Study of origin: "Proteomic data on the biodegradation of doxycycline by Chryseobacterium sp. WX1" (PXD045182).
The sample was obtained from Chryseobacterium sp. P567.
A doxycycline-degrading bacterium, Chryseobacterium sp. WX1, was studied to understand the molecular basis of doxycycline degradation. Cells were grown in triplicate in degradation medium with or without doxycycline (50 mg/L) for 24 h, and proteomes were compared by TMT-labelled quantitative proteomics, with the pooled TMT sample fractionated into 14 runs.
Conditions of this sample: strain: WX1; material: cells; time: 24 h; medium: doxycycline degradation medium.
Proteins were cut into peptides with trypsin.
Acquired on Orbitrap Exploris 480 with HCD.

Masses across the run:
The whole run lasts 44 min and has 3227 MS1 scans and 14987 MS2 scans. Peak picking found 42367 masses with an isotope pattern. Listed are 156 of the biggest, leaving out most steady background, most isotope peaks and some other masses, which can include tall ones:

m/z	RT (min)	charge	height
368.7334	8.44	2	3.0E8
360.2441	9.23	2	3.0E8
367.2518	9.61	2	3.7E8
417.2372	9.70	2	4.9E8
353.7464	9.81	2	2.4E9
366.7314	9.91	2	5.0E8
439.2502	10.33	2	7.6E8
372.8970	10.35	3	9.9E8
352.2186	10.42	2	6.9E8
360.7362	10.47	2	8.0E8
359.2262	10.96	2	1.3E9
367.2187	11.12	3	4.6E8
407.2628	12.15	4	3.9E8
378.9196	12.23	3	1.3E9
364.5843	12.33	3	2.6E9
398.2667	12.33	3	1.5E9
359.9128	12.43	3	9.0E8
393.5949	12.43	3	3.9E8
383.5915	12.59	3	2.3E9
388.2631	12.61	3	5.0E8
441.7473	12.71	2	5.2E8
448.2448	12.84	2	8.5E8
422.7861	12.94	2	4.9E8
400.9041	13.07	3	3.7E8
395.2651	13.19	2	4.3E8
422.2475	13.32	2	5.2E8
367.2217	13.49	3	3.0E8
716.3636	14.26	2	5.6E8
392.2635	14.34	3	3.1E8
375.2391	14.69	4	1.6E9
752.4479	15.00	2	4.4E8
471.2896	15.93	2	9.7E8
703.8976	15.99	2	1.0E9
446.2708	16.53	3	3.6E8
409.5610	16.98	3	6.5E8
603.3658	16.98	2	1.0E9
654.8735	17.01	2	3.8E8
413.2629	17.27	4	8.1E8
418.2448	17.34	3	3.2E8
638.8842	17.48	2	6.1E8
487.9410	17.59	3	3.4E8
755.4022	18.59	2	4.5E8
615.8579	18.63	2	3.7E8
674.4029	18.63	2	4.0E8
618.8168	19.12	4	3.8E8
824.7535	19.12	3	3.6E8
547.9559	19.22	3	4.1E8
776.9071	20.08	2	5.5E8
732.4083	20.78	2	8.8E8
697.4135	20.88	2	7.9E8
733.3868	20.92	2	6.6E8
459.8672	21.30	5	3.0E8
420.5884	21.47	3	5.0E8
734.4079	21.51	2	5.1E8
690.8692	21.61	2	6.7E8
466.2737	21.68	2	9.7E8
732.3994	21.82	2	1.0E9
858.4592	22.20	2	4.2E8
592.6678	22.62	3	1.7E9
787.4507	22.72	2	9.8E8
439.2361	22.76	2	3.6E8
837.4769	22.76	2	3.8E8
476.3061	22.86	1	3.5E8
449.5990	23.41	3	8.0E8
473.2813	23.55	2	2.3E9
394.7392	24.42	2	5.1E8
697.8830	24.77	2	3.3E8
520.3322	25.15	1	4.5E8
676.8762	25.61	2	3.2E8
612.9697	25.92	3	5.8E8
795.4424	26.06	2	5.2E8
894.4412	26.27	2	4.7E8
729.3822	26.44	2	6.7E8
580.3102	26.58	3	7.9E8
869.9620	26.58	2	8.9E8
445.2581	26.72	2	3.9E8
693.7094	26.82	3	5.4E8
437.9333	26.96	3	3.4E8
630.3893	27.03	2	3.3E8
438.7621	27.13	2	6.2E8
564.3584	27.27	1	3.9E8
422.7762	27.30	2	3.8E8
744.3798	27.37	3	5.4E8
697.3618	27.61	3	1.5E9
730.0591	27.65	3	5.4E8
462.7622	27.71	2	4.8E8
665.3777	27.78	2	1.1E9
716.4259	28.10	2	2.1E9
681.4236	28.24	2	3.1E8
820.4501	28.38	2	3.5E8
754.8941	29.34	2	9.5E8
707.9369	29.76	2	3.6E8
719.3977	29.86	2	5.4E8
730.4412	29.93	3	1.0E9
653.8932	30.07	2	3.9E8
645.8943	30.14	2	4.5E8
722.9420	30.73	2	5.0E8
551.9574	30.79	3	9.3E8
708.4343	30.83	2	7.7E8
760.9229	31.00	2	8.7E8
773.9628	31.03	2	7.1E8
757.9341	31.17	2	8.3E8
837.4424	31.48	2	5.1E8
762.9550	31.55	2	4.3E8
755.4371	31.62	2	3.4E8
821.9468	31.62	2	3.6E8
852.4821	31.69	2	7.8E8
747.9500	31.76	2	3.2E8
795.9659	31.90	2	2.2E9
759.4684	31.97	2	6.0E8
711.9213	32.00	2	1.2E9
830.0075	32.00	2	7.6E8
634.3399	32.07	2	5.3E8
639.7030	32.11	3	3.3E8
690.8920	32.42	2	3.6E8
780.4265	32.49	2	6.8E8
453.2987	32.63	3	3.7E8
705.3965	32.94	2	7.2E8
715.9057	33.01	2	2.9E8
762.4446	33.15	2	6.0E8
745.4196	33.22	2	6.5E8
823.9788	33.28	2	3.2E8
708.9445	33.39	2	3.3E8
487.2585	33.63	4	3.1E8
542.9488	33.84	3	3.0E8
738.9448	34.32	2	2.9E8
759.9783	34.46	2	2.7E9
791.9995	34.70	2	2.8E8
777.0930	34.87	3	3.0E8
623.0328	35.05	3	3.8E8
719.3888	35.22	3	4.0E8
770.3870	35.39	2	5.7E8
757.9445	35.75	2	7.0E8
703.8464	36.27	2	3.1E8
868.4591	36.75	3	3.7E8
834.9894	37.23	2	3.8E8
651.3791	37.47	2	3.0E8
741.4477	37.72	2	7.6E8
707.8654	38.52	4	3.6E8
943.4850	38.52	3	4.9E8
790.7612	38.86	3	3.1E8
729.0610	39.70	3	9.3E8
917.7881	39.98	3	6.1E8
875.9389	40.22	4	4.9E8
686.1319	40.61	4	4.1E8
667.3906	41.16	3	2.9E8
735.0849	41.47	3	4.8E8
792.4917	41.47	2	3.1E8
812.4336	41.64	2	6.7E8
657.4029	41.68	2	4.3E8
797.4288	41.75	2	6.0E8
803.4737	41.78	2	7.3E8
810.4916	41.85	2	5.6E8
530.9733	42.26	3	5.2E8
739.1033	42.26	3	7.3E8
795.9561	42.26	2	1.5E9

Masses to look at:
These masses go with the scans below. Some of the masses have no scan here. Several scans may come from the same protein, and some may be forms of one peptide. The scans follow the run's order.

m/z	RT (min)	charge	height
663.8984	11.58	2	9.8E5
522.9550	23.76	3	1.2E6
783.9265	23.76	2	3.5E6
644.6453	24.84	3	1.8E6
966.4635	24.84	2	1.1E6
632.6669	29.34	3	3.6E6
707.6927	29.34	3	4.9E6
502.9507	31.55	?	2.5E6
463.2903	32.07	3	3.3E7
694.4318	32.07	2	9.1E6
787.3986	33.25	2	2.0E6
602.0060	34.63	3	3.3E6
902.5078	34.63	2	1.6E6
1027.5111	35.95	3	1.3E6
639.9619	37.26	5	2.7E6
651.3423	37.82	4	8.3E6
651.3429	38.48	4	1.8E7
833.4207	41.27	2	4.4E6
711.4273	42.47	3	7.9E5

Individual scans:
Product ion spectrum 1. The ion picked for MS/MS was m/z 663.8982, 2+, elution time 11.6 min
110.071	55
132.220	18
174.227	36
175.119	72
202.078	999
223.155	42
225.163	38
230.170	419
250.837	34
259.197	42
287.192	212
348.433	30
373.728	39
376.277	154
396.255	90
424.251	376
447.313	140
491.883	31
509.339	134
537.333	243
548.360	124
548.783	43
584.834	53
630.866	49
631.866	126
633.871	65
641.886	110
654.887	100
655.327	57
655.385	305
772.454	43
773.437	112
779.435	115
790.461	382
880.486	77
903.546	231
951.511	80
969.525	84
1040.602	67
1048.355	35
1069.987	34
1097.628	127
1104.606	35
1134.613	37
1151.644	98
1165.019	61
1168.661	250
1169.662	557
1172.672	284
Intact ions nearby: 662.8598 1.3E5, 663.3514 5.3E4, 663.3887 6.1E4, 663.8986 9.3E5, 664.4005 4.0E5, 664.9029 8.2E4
Peak assignments: 376.277: y1 +K(+229.16) | 447.313: y2 +A | 548.360: y3 +T | 790.461: y5 +QN | 903.546: y6 +I | 1040.602: y7 +H | 287.192: b1 +(+229.16)-G | 424.251: b2 +H | 537.333: b3 +I | 779.435: b5 +QN | 880.486: b6 +T | 951.511: b7 +A | 772.454: y5-H2O | 773.437: y5-NH3 | 259.197: a1 | 396.255: a2 | 509.339: a3 | 654.887: precursor-H2O^2 | 655.385: precursor-NH3^2 | 110.071: imm(H) | 230.170: intact tag
Hits:
* (+229.16)-GHIQNTAK(+229.16) (prob. 0.99)
Source protein: DUF2807 domain-containing protein (EG352_04055, A0AAD0YWJ6, Chryseobacterium indologenes)

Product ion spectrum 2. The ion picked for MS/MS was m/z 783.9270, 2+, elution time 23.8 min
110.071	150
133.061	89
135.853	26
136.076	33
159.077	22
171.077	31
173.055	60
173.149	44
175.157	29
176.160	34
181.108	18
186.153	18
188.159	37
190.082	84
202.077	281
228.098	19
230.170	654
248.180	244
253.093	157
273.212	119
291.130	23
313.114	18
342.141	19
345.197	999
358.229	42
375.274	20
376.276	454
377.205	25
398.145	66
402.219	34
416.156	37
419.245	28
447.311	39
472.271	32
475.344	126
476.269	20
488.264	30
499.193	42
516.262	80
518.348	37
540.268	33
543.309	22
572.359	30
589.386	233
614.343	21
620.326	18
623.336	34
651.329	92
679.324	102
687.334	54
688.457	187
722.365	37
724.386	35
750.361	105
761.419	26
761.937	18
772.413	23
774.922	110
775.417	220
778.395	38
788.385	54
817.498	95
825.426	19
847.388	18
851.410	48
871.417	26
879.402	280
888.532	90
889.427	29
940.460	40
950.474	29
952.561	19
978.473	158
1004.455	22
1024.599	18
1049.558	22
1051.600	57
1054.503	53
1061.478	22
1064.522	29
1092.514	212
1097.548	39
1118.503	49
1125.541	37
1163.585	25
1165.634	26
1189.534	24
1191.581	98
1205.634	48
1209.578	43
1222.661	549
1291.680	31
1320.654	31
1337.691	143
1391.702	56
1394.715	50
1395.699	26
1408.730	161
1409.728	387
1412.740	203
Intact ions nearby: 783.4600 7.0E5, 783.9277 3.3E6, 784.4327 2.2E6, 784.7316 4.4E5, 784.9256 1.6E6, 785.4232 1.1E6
Peak assignments: 376.276: y1 +K(+229.16) | 475.344: y2 +V | 589.386: y3 +N | 688.457: y4 +V | 817.498: y5 +E | 888.532: y6 +A | 1051.600: y7 +Y | 1165.634: y8 +N | 1222.661: y9 +G | 345.197: b1 +(+229.16)-N(+0.98) | 402.219: b2 +G | 516.262: b3 +N | 679.324: b4 +Y | 750.361: b5 +A | 879.402: b6 +E | 978.473: b7 +V | 1092.514: b8 +N | 1191.581: b9 +V | 572.359: y3-NH3 | 1205.634: y9-NH3 | 488.264: a3 | 651.329: a4 | 722.365: a5 | 851.410: a6 | 950.474: a7 | 1064.522: a8 | 1163.585: a9 | 774.922: precursor-H2O^2 | 775.417: precursor-NH3^2 | 136.076: imm(Y) | 230.170: intact tag
Hits:
* (+229.16)-N(+0.98)GNYAEVNVK(+229.16) (prob. 0.99)
Source protein: DUF2807 domain-containing protein (EG352_04055, A0AAD0YWJ6, Chryseobacterium indologenes)

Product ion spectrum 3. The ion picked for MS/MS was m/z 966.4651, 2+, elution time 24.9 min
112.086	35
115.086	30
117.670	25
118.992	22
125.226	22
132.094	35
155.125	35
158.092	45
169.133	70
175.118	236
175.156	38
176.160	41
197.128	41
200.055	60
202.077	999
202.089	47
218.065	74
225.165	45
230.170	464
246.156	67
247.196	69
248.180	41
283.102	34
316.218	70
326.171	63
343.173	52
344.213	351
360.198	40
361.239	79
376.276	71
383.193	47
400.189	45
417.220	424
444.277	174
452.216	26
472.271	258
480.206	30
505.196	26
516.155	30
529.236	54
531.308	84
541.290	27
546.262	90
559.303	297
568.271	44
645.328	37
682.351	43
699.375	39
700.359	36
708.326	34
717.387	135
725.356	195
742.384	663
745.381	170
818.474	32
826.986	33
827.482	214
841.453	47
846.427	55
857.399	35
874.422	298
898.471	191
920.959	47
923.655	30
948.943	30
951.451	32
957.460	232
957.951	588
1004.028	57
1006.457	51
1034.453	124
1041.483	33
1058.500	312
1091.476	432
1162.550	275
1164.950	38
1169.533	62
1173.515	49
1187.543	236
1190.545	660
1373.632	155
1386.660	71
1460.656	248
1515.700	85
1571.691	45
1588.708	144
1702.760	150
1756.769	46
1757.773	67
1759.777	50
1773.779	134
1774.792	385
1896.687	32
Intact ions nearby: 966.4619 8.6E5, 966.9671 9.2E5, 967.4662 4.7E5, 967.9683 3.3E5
Peak assignments: 175.118: y1 +R | 246.156: y2 +A | 360.198: y3 +N | 417.220: y4 +G | 546.262: y5 +E | 645.328: y6 +V | 742.384: y7 +P | 841.453: y8 +V | 898.471: y9 +G | 1058.500: y10 +C(+57.02) | 1187.543: y11 +E | 1373.632: y12 +W | 1460.656: y13 +S | 1588.708: y14 +Q | 344.213: b1 +(+229.16)-N | 472.271: b2 +Q | 559.303: b3 +S | 745.381: b4 +W | 874.422: b5 +E | 1034.453: b6 +C(+57.02) | 1091.476: b7 +G | 1190.545: b8 +V | 1386.660: b10 +PV | 1515.700: b11 +E | 158.092: y1-NH3 | 343.173: y3-NH3 | 400.189: y4-NH3 | 529.236: y5-NH3 | 725.356: y7-NH3 | 1041.483: y10-NH3 | 1169.533: y11-H2O | 1571.691: y14-NH3 | 541.290: b3-H2O | 857.399: b5-NH3 | 1173.515: b8-NH3 | 316.218: a1 | 444.277: a2 | 531.308: a3 | 717.387: a4 | 846.427: a5 | 1006.457: a6 | 1162.550: a8 | 957.460: precursor-H2O^2 | 957.951: precursor-NH3^2 | 169.133: int(VP-CO) | 197.128: int(VP) | 326.171: int(PVE) | 383.193: int(PVEG) | 568.271: int(PVEGNA) | 112.086: imm(R-NH3) | 230.170: intact tag
Hits:
* (+229.16)-NQSWEC(+57.02)GVPVEGNAR (prob. 0.99)
Source protein: NADH-quinone oxidoreductase subunit A (nuoA, A0A1Z3W830, Chryseobacterium indologenes)

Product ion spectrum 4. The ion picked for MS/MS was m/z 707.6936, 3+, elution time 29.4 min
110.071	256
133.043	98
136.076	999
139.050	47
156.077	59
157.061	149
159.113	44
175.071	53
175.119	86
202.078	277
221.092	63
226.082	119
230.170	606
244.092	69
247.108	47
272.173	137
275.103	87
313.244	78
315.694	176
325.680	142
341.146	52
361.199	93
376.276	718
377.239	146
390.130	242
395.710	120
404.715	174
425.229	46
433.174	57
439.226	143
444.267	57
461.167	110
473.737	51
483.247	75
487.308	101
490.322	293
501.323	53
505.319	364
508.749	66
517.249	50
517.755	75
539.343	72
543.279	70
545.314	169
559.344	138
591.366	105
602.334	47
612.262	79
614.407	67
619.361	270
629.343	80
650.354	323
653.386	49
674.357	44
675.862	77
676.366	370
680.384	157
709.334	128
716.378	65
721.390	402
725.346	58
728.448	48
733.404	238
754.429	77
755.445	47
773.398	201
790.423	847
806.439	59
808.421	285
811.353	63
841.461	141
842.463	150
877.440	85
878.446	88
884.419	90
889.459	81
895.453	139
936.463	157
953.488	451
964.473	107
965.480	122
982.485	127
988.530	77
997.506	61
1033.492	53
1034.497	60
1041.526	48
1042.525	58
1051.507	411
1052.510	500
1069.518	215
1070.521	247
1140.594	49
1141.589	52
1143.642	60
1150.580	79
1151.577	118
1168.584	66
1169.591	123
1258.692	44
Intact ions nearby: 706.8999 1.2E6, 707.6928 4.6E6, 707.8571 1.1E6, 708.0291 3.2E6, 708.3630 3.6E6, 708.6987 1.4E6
Peak assignments: 376.276: y1 +K(+229.16) | 505.319: y2 +E | 619.361: y3 +N | 733.404: y4 +N | 790.423: y5 +G | 953.488: y6 +Y | 377.239: b1 +(+229.16)-F | 490.322: b2 +I | 650.354: b3 +C(+57.02) | 721.390: b4 +A | 808.421: b5 +S | 895.453: b6 +S | 982.485: b7 +S | 1069.518: b8 +S | 1168.584: b9 +V | 487.308: y2-H2O | 602.334: y3-NH3 | 716.378: y4-NH3 | 773.398: y5-NH3 | 936.463: y6-NH3 | 877.440: b6-H2O | 964.473: b7-H2O | 1051.507: b8-H2O | 1150.580: b9-H2O | 1041.526: a8 | 1140.594: a9 | 157.061: int(SS-H2O) | 175.071: int(SS) | 221.092: int(YG) | 226.082: int(NE-H2O) | 244.092: int(NE) | 133.043: imm(C(cam)) | 136.076: imm(Y) | 230.170: intact tag | 878.446: b6-H2O M+1 | 965.480: b7-H2O M+1 | 1042.525: a8 M+1 | 1052.510: b8-H2O M+1 | 1070.521: b8 M+1 | 1141.589: a9 M+1
Hits:
* (+229.16)-FIC(+57.02)ASSSSVYGNNEK(+229.16) (prob. 0.99)
Source protein: NAD-dependent epimerase/dehydratase family protein (EU348_19700, A0A411DSD1, Chryseobacterium indologenes)

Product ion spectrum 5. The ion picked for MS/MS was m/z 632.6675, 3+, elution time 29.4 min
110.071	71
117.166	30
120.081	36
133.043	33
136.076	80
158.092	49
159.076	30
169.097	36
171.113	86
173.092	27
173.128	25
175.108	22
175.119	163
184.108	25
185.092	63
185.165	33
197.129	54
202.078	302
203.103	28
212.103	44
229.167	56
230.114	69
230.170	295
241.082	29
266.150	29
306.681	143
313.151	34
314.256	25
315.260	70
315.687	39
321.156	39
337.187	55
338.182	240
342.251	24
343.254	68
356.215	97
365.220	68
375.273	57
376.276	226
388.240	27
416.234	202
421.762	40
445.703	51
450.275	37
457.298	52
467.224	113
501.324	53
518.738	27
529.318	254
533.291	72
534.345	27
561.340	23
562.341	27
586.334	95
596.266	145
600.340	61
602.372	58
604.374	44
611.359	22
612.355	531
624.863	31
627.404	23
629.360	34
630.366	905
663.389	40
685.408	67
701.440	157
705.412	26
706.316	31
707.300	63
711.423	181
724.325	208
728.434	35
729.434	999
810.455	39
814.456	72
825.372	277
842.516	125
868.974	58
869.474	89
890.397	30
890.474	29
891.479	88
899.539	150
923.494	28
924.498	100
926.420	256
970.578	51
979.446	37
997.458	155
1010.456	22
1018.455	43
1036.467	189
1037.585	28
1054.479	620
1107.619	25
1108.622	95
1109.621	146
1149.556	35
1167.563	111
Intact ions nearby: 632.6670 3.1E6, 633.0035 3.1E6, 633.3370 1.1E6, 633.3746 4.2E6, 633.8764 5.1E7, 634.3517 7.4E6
Peak assignments: 175.119: y1 +R | 338.182: y2 +Y | 467.224: y3 +E | 596.266: y4 +E | 724.325: y5 +Q | 825.372: y6 +T | 926.420: y7 +T | 997.458: y8 +A | 1054.479: y9 +G | 1167.563: y10 +I | 416.234: b2 +(+229.16)-GE | 529.318: b3 +I | 630.366: b4 +T | 729.434: b5 +V | 842.516: b6 +I | 899.539: b7 +G | 970.578: b8 +A | 158.092: y1-NH3 | 321.156: y2-NH3 | 706.316: y5-H2O | 707.300: y5-NH3 | 979.446: y8-H2O | 1036.467: y9-H2O | 518.738: y9-H2O^2 | 1149.556: y10-H2O | 612.355: b4-H2O | 711.423: b5-H2O | 388.240: a2 | 501.324: a3 | 602.372: a4 | 701.440: a5 | 171.113: int(IG) | 173.092: int(AT) | 175.108: int(TT-CO) | 185.092: int(TT-H2O) | 203.103: int(TT) | 212.103: int(TQ-H2O) | 230.114: int(TQ) | 136.076: imm(Y) | 230.170: intact tag
Hits:
* (+229.16)-GEITVIGATTQEEYR (prob. 0.99)
Source protein: ATP-dependent Clp protease ATP-binding subunit (EU348_11715, A0A411DN71, Chryseobacterium indologenes)

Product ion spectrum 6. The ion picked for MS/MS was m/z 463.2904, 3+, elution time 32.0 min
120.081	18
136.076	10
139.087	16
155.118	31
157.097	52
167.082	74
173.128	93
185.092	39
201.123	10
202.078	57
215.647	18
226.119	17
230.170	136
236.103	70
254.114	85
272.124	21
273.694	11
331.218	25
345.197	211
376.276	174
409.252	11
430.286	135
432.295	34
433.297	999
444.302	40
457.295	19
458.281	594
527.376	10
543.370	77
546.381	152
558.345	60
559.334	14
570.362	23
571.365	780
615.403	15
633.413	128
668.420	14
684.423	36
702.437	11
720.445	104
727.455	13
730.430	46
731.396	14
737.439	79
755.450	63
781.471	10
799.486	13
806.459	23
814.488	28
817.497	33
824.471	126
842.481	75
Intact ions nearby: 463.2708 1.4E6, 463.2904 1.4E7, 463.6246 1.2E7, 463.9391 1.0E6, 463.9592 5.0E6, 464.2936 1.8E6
Peak assignments: 376.276: y1 +K(+229.16) | 433.297: y2 +G | 546.381: y3 +I | 273.694: y3^2 | 633.413: y4 +S | 720.445: y5 +S | 817.497: y6 +P | 409.252: y6^2 | 345.197: b1 +(+229.16)-D | 458.281: b2 +I | 571.365: b3 +I | 668.420: b4 +P | 755.450: b5 +S | 842.481: b6 +S | 615.403: y4-H2O | 702.437: y5-H2O | 799.486: y6-H2O | 737.439: b5-H2O | 824.471: b6-H2O | 430.286: a2 | 543.370: a3 | 727.455: a5 | 814.488: a6 | 157.097: int(PS-CO) | 167.082: int(PS-H2O) | 173.128: int(SI-CO) | 185.092: int(PS) | 201.123: int(SI) | 254.114: int(PSS-H2O) | 272.124: int(PSS) | 230.170: intact tag
Hits:
* (+229.16)-DIIPSSIGK(+229.16) (prob. 0.99)
Source protein: Glucose-1-phosphate adenylyltransferase (EU348_07535, A0A411DL60, Chryseobacterium indologenes)

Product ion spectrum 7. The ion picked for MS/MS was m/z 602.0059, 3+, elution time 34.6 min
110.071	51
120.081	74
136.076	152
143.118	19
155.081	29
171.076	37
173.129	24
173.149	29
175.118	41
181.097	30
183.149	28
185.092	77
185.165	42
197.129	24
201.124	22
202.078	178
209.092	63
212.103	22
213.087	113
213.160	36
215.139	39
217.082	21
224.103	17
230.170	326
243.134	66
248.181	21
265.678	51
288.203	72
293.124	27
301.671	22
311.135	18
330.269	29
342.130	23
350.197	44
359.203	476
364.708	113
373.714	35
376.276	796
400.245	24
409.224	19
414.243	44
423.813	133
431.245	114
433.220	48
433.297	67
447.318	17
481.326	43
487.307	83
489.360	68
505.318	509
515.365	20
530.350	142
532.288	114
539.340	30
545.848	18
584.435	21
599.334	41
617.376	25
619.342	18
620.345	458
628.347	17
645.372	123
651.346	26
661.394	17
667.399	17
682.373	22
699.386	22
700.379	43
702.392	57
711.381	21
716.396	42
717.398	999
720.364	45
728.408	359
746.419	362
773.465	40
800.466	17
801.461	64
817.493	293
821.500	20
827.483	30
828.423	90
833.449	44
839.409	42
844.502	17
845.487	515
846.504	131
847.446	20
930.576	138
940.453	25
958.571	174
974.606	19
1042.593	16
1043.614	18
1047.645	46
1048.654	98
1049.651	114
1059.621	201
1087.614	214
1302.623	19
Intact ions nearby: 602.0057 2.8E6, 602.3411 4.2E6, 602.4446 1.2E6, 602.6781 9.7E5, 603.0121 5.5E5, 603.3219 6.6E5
Peak assignments: 376.276: y1 +K(+229.16) | 505.318: y2 +E | 620.345: y3 +D | 717.398: y4 +P | 359.203: y4^2 | 433.220: b3 +RFE | 532.288: b4 +V | 645.372: b5 +L | 746.419: b6 +T | 373.714: b6^2 | 845.487: b7 +V | 958.571: b8 +L | 1087.614: b9 +E | 487.307: y2-H2O | 301.671: y3-H2O^2 | 699.386: y4-H2O | 350.197: y4-H2O^2 | 828.423: y5-H2O | 628.347: b5-NH3 | 728.408: b6-H2O | 364.708: b6-H2O^2 | 827.483: b7-H2O | 414.243: b7-H2O^2 | 617.376: a5 | 817.493: a7 | 930.576: a8 | 1059.621: a9 | 173.129: int(TV-CO) | 185.092: int(PD-CO) | 185.165: int(VL-CO) | 197.129: int(LT-H2O) | 201.124: int(TV) | 213.087: int(PD) | 213.160: int(VL) | 215.139: int(LT) | 243.134: int(LE) | 342.130: int(EPD) | 120.081: imm(F) | 230.170: intact tag
Hits:
* RFEVLTVLEPDEK(+229.16) (prob. 0.99)
Source protein: ATP-dependent Clp protease ATP-binding subunit (EU348_11715, A0A411DN71, Chryseobacterium indologenes)

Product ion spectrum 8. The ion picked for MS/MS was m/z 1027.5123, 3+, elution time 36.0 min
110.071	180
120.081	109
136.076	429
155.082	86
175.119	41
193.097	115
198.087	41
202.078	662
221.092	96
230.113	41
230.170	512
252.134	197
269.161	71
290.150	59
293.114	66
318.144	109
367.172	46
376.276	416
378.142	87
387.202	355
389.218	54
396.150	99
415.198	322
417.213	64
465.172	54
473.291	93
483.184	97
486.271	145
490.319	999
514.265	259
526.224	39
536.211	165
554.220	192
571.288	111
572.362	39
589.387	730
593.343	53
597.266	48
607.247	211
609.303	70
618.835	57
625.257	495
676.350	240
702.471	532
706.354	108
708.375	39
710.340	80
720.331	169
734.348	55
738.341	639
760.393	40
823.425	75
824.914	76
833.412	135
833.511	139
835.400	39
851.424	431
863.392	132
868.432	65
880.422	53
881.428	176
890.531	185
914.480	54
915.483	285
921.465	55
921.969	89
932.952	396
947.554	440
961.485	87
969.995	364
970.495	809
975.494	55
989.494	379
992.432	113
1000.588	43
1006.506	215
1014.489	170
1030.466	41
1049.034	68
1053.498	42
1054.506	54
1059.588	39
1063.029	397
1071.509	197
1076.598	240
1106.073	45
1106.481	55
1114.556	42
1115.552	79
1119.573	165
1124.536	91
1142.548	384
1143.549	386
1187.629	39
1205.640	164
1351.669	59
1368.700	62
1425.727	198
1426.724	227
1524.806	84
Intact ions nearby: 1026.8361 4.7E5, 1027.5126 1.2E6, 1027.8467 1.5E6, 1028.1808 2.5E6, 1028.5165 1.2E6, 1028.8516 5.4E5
Peak assignments: 376.276: y1 +K(+229.16) | 490.319: y2 +N | 589.387: y3 +V | 702.471: y4 +L | 833.511: y5 +M | 890.531: y6 +G | 947.554: y7 +G | 1076.598: y8 +E | 1205.640: y9 +E | 1368.700: y10 +Y | 1425.727: y11 +G | 921.465: y15^2 | 969.995: y16^2 +P | 1115.552: y19^2 +YGA | 396.150: b3 +EEH | 483.184: b4 +S | 554.220: b5 +A | 625.257: b6 +A | 738.341: b7 +L | 851.424: b8 +L | 1014.489: b9 +Y | 1071.509: b10 +G | 1142.548: b11 +A | 473.291: y2-NH3 | 572.362: y3-NH3 | 1187.629: y9-H2O | 1351.669: y10-NH3 | 961.485: y16-NH3^2 | 378.142: b3-H2O | 465.172: b4-H2O | 536.211: b5-H2O | 607.247: b6-H2O | 720.331: b7-H2O | 833.412: b8-H2O | 417.213: b8-H2O^2 | 1053.498: b10-H2O | 1124.536: b11-H2O | 526.224: a5 | 597.266: a6 | 823.425: a8 | 1114.556: a11 | 155.082: int(PG) | 193.097: int(YG-CO) | 221.092: int(YG) | 230.113: int(SAA) | 252.134: int(PPG) | 293.114: int(YE) | 318.144: int(PGY) | 367.172: int(HSAA) | 415.198: int(PPGY) | 514.265: int(PPGYV) | 571.288: int(PPGYVG) | 110.071: imm(H) | 136.076: imm(Y) | 230.170: intact tag | 921.969: y15^2 M+1 | 970.495: y16^2 M+1 | 1054.506: b10-H2O M+1 | 1143.549: b11 M+1 | 1426.724: y11 M+1
Hits:
* EEHSAALLYGAPPGYVGYEEGGMLVNK(+229.16) (prob. 0.99)
Source protein: ATP-dependent Clp protease ATP-binding subunit (EU348_11715, A0A411DN71, Chryseobacterium indologenes)

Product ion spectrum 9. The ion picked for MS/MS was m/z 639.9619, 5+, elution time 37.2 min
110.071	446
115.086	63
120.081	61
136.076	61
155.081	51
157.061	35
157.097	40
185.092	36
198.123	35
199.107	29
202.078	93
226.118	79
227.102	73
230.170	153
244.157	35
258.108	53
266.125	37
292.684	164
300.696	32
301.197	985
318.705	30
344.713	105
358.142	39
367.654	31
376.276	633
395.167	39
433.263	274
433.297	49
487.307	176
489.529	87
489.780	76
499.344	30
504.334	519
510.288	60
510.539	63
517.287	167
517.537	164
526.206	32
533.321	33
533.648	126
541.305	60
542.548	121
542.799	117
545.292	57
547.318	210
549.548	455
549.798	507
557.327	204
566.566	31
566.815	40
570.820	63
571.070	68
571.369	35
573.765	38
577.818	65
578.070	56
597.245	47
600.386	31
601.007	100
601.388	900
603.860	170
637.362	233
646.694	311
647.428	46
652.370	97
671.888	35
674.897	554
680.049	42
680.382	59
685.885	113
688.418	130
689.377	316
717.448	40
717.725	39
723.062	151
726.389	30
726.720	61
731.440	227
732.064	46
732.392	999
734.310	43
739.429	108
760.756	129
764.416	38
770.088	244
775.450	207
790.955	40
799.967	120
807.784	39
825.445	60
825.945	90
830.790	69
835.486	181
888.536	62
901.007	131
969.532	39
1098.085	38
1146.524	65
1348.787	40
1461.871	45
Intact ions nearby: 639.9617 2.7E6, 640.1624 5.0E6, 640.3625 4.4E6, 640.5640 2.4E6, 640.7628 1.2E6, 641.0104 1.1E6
Peak assignments: 376.276: y1 +K(+229.16) | 504.334: y2 +Q | 601.388: y3 +P | 301.197: y3^2 | 688.418: y4 +S | 344.713: y4^2 | 775.450: y5 +S | 888.536: y6 +L | 433.263: b3^2 +(+229.16)-K(+229.16)YD | 547.318: b5^2 +VE | 603.860: b6^2 +I | 1348.787: b8 +AA | 674.897: b8^2 | 1461.871: b9 +I | 731.440: b9^2 | 799.967: b10^2 +H | 533.648: b10^3 | 835.486: b11^2 +A | 557.327: b11^3 | 901.007: b12^2 +M | 601.007: b12^3 | 969.532: b13^2 +H | 646.694: b13^3 | 689.377: b14^3 +Q | 1098.085: b15^2 +E | 732.392: b15^3 | 770.088: b16^3 +I | 807.784: b17^3 +L | 487.307: y2-NH3 | 244.157: y2-NH3^2 | 292.684: y3-NH3^2 | 157.097: int(SP-CO) | 185.092: int(SP) | 198.123: int(PQ-CO) | 226.118: int(PQ) | 258.108: int(QE) | 266.125: int(HQ) | 395.167: int(HQE) | 526.206: int(MHQE) | 110.071: imm(H) | 136.076: imm(Y) | 230.170: intact tag
Hits:
* (+229.16)-K(+229.16)YDVEIAAIHAMHQEILSSPQK(+229.16) (prob. 0.99)
Source protein: Glycosyltransferase (EU348_17405, A0A411DR49, Chryseobacterium indologenes)

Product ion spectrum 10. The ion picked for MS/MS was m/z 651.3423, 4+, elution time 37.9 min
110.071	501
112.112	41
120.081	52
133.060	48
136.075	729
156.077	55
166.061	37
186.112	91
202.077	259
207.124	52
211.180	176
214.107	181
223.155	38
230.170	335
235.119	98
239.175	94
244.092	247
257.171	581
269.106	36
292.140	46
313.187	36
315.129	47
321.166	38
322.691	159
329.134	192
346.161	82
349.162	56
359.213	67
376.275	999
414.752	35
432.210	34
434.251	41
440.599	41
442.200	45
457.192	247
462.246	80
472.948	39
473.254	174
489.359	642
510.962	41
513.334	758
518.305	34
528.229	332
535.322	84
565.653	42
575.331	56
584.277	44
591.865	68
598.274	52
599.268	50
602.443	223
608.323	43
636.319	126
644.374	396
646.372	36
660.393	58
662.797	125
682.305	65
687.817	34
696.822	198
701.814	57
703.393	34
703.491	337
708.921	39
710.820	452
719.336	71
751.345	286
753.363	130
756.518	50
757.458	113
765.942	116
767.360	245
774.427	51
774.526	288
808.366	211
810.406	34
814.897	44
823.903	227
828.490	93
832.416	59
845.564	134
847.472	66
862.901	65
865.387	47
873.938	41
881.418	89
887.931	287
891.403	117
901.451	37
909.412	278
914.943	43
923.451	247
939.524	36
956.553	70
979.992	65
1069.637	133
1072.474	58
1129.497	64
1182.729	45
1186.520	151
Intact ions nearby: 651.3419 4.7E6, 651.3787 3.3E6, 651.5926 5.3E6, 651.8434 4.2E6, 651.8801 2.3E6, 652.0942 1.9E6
Peak assignments: 376.275: y1 +K(+229.16) | 513.334: y2 +H | 257.171: y2^2 | 644.374: y3 +M | 322.691: y3^2 | 757.458: y4 +L | 828.490: y5 +A | 414.752: y5^2 | 956.553: y6 +Q | 1069.637: y7 +L | 535.322: y7^2 | 1182.729: y8 +I | 591.865: y8^2 | 660.393: y9^2 +H | 440.599: y9^3 | 708.921: y10^2 +P | 472.948: y10^3 | 765.942: y12^2 +GG | 510.962: y12^3 | 847.472: y13^2 +Y | 359.213: b1 +(+229.16)-E | 473.254: b2 +N | 636.319: b3 +Y | 751.345: b4 +N(+0.98) | 808.366: b5 +G | 909.412: b6 +T | 1072.474: b7 +Y | 1129.497: b8 +G | 1186.520: b9 +G | 710.820: b11^2 +PH | 767.360: b12^2 +I | 823.903: b13^2 +L | 887.931: b14^2 +Q | 923.451: b15^2 +A | 979.992: b16^2 +L | 939.524: y6-NH3 | 891.403: b6-H2O | 701.814: b11-H2O^2 | 814.897: b13-H2O^2 | 914.943: b15-NH3^2 | 608.323: a3 | 881.418: a6 | 207.124: int(PH-CO) | 235.119: int(PH) | 269.106: int(MH) | 292.140: int(GPH) | 313.187: int(LQA) | 349.162: int(GGPH) | 110.071: imm(H) | 136.075: imm(Y) | 230.170: intact tag
Hits:
* (+229.16)-ENYN(+0.98)GTYGGPHILQALMHK(+229.16) (prob. 0.99)
Source protein: ATP-dependent Clp protease ATP-binding subunit (EU348_11715, A0A411DN71, Chryseobacterium indologenes)

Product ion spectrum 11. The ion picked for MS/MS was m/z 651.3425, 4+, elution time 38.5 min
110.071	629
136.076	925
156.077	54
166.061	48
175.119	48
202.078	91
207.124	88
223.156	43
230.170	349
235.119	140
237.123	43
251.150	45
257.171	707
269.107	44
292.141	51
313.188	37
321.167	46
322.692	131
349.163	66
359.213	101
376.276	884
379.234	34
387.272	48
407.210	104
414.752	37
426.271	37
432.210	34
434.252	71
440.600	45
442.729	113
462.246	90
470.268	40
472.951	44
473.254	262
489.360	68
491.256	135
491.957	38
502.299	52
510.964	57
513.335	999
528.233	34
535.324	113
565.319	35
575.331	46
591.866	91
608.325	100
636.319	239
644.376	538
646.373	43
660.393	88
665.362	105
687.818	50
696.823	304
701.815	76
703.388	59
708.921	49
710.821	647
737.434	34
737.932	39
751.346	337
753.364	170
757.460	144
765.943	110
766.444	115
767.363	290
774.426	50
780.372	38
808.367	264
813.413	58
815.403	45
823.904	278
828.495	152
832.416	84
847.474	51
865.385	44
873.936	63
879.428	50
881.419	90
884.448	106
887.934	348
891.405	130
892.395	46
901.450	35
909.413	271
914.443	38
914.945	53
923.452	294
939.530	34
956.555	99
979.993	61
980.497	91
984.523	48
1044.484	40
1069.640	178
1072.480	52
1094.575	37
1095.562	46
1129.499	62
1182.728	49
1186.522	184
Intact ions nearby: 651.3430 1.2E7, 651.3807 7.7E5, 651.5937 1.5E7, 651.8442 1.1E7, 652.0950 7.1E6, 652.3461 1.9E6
Same precursor as scan 10. Recurring here: that scan's y8^2, y9^2, y9^3, y10^2, y10^3, y12^2, y12^3 and y13^2.
Peak assignments: 376.276: y1 +K(+229.16) | 513.335: y2 +H | 257.171: y2^2 | 644.376: y3 +M | 322.692: y3^2 | 757.460: y4 +L | 379.234: y4^2 | 828.495: y5 +A | 414.752: y5^2 | 956.555: y6 +Q | 1069.640: y7 +L | 535.324: y7^2 | 1182.728: y8 +I | 591.866: y8^2 | 660.393: y9^2 +H | 440.600: y9^3 | 708.921: y10^2 +P | 472.951: y10^3 | 737.434: y11^2 +G | 491.957: y11^3 | 765.943: y12^2 +G | 510.964: y12^3 | 847.474: y13^2 +Y | 565.319: y13^3 | 359.213: b1 +(+229.16)-E | 473.254: b2 +N | 636.319: b3 +Y | 751.346: b4 +N(+0.98) | 808.367: b5 +G | 909.413: b6 +T | 1072.480: b7 +Y | 1129.499: b8 +G | 1186.522: b9 +G | 710.821: b11^2 +PH | 767.363: b12^2 +I | 823.904: b13^2 +L | 887.934: b14^2 +Q | 923.452: b15^2 +A | 979.993: b16^2 +L | 939.530: y6-NH3 | 470.268: y6-NH3^2 | 891.405: b6-H2O | 892.395: b6-NH3 | 701.815: b11-H2O^2 | 879.428: b14-NH3^2 | 914.443: b15-H2O^2 | 914.945: b15-NH3^2 | 608.325: a3 | 780.372: a5 | 881.419: a6 | 1044.484: a7 | 207.124: int(PH-CO) | 223.156: int(HI-CO) | 235.119: int(PH) | 251.150: int(HI) | 269.107: int(MH) | 292.141: int(GPH) | 313.188: int(LQA) | 349.163: int(GGPH) | 426.271: int(ILQA) | 110.071: imm(H) | 136.076: imm(Y) | 230.170: intact tag | 737.932: y11^2 M+1 | 766.444: y12^2 M+1 | 980.497: b16^2 M+1
Hits:
* (+229.16)-ENYN(+0.98)GTYGGPHILQALMHK(+229.16) (prob. 0.99)
Source protein: ATP-dependent Clp protease ATP-binding subunit (EU348_11715, A0A411DN71, Chryseobacterium indologenes)

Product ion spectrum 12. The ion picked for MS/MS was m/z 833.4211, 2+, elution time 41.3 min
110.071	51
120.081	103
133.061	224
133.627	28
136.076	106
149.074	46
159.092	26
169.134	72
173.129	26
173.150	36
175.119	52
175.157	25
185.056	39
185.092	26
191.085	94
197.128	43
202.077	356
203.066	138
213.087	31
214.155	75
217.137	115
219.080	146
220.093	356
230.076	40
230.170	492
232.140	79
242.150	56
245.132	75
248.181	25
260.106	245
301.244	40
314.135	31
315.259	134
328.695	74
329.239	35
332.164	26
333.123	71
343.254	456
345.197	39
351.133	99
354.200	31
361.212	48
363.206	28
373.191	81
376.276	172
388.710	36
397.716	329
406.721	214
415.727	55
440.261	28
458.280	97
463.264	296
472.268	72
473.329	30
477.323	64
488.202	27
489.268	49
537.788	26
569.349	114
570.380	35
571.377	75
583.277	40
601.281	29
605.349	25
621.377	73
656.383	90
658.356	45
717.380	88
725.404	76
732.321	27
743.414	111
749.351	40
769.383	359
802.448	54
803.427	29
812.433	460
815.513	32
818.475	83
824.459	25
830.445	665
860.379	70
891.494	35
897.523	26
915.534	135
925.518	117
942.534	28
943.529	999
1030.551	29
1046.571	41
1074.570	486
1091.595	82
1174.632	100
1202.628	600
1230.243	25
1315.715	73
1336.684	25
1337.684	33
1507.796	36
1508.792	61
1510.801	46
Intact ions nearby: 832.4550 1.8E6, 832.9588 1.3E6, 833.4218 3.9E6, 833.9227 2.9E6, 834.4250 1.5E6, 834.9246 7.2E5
Peak assignments: 133.061: y1 +N | 220.093: y2 +S | 351.133: y3 +M | 343.254: b1 +(+229.16)-I | 569.349: b3 +PE | 656.383: b4 +S | 743.414: b5 +S | 830.445: b6 +S | 943.529: b7 +L | 1074.570: b8 +M | 1202.628: b9 +Q | 1315.715: b10 +I | 203.066: y2-NH3 | 333.123: y3-H2O | 725.404: b5-H2O | 812.433: b6-H2O | 925.518: b7-H2O | 315.259: a1 | 802.448: a6 | 915.534: a7 | 1046.571: a8 | 1174.632: a9 | 191.085: int(MS-CO) | 214.155: int(QI-CO) | 217.137: int(LM-CO) | 219.080: int(MS) | 242.150: int(QI) | 245.132: int(LM) | 260.106: int(MQ) | 314.135: int(PES) | 332.164: int(SLM) | 373.191: int(LMQ) | 488.202: int(PESSS) | 601.281: int(PESSSL) | 230.170: intact tag
Hits:
* (+229.16)-IPESSSLMQIMSN (prob. 0.99)
Source protein: ATP-dependent Clp protease ATP-binding subunit (EU348_11715, A0A411DN71, Chryseobacterium indologenes)

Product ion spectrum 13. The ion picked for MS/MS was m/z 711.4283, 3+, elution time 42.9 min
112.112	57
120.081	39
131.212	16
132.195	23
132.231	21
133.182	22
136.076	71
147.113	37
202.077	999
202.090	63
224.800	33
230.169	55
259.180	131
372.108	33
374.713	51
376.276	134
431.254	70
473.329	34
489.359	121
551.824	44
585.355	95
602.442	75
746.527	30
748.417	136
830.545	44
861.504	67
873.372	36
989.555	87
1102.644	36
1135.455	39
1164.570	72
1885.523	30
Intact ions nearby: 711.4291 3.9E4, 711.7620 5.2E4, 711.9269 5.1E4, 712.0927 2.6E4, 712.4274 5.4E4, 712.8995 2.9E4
Peak assignments: 376.276: y1 +K(+229.16) | 489.359: y2 +L | 602.442: y3 +L | 830.545: y5 +EV | 585.355: b4 | 748.417: b5 +Y | 861.504: b6 +I | 989.555: b7 +Q | 1102.644: b8 +L | 136.076: imm(Y) | 230.169: intact tag
Hits:
* (+229.16)-GAVQYIQLAEEVLLK(+229.16) (prob. 0.99)
Source protein: ParA family protein (EU348_16860, A0A411DQW4, Chryseobacterium indologenes)

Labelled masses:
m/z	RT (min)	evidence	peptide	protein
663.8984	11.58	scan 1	(+229.16)-GHIQNTAK(+229.16)	DUF2807 domain-containing protein (A0AAD0YWJ6)
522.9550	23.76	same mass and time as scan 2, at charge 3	(+229.16)-N(+0.98)GNYAEVNVK(+229.16)	DUF2807 domain-containing protein (A0AAD0YWJ6)
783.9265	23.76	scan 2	(+229.16)-N(+0.98)GNYAEVNVK(+229.16)	DUF2807 domain-containing protein (A0AAD0YWJ6)
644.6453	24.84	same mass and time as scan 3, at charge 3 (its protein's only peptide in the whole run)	(+229.16)-NQSWEC(+57.02)GVPVEGNAR	nuoA (rests on one peptide)
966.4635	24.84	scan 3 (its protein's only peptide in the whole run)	(+229.16)-NQSWEC(+57.02)GVPVEGNAR	nuoA (rests on one peptide)
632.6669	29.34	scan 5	(+229.16)-GEITVIGATTQEEYR	ATP-dependent Clp protease ATP-binding subunit (A0A411DN71)
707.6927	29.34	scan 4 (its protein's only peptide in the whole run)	(+229.16)-FIC(+57.02)ASSSSVYGNNEK(+229.16)	NAD-dependent epimerase/dehydratase family protein (A0A411DSD1) (rests on one peptide)
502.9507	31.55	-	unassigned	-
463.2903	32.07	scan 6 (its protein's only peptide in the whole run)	(+229.16)-DIIPSSIGK(+229.16)	Glucose-1-phosphate adenylyltransferase (A0A411DL60) (rests on one peptide)
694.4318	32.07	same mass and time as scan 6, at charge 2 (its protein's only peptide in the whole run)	(+229.16)-DIIPSSIGK(+229.16)	Glucose-1-phosphate adenylyltransferase (A0A411DL60) (rests on one peptide)
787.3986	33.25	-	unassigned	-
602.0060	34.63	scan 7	RFEVLTVLEPDEK(+229.16)	ATP-dependent Clp protease ATP-binding subunit (A0A411DN71)
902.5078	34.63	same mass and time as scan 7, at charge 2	RFEVLTVLEPDEK(+229.16)	ATP-dependent Clp protease ATP-binding subunit (A0A411DN71)
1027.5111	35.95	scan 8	EEHSAALLYGAPPGYVGYEEGGMLVNK(+229.16)	ATP-dependent Clp protease ATP-binding subunit (A0A411DN71)
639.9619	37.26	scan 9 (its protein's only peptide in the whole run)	(+229.16)-K(+229.16)YDVEIAAIHAMHQEILSSPQK(+229.16)	Glycosyltransferase (A0A411DR49) (rests on one peptide)
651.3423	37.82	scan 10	(+229.16)-ENYN(+0.98)GTYGGPHILQALMHK(+229.16)	ATP-dependent Clp protease ATP-binding subunit (A0A411DN71)
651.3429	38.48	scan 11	(+229.16)-ENYN(+0.98)GTYGGPHILQALMHK(+229.16)	ATP-dependent Clp protease ATP-binding subunit (A0A411DN71)
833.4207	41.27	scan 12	(+229.16)-IPESSSLMQIMSN	ATP-dependent Clp protease ATP-binding subunit (A0A411DN71)
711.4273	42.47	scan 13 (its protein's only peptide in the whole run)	(+229.16)-GAVQYIQLAEEVLLK(+229.16)	ParA family protein (A0A411DQW4) (rests on one peptide)

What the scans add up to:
- Scans 1 and 2: 2 peptides of DUF2807 domain-containing protein (EG352_04055, A0AAD0YWJ6, Chryseobacterium indologenes). These scans cover residues 187-196 and 201-208 of its 233 residues.
- Scans 5, 7, 8, 10, 11 and 12: 5 peptides of ATP-dependent Clp protease ATP-binding subunit (EU348_11715, A0A411DN71, Chryseobacterium indologenes). These scans cover residues 23-41, 315-329, 341-353, 610-636 and 705-717 of its 832 residues.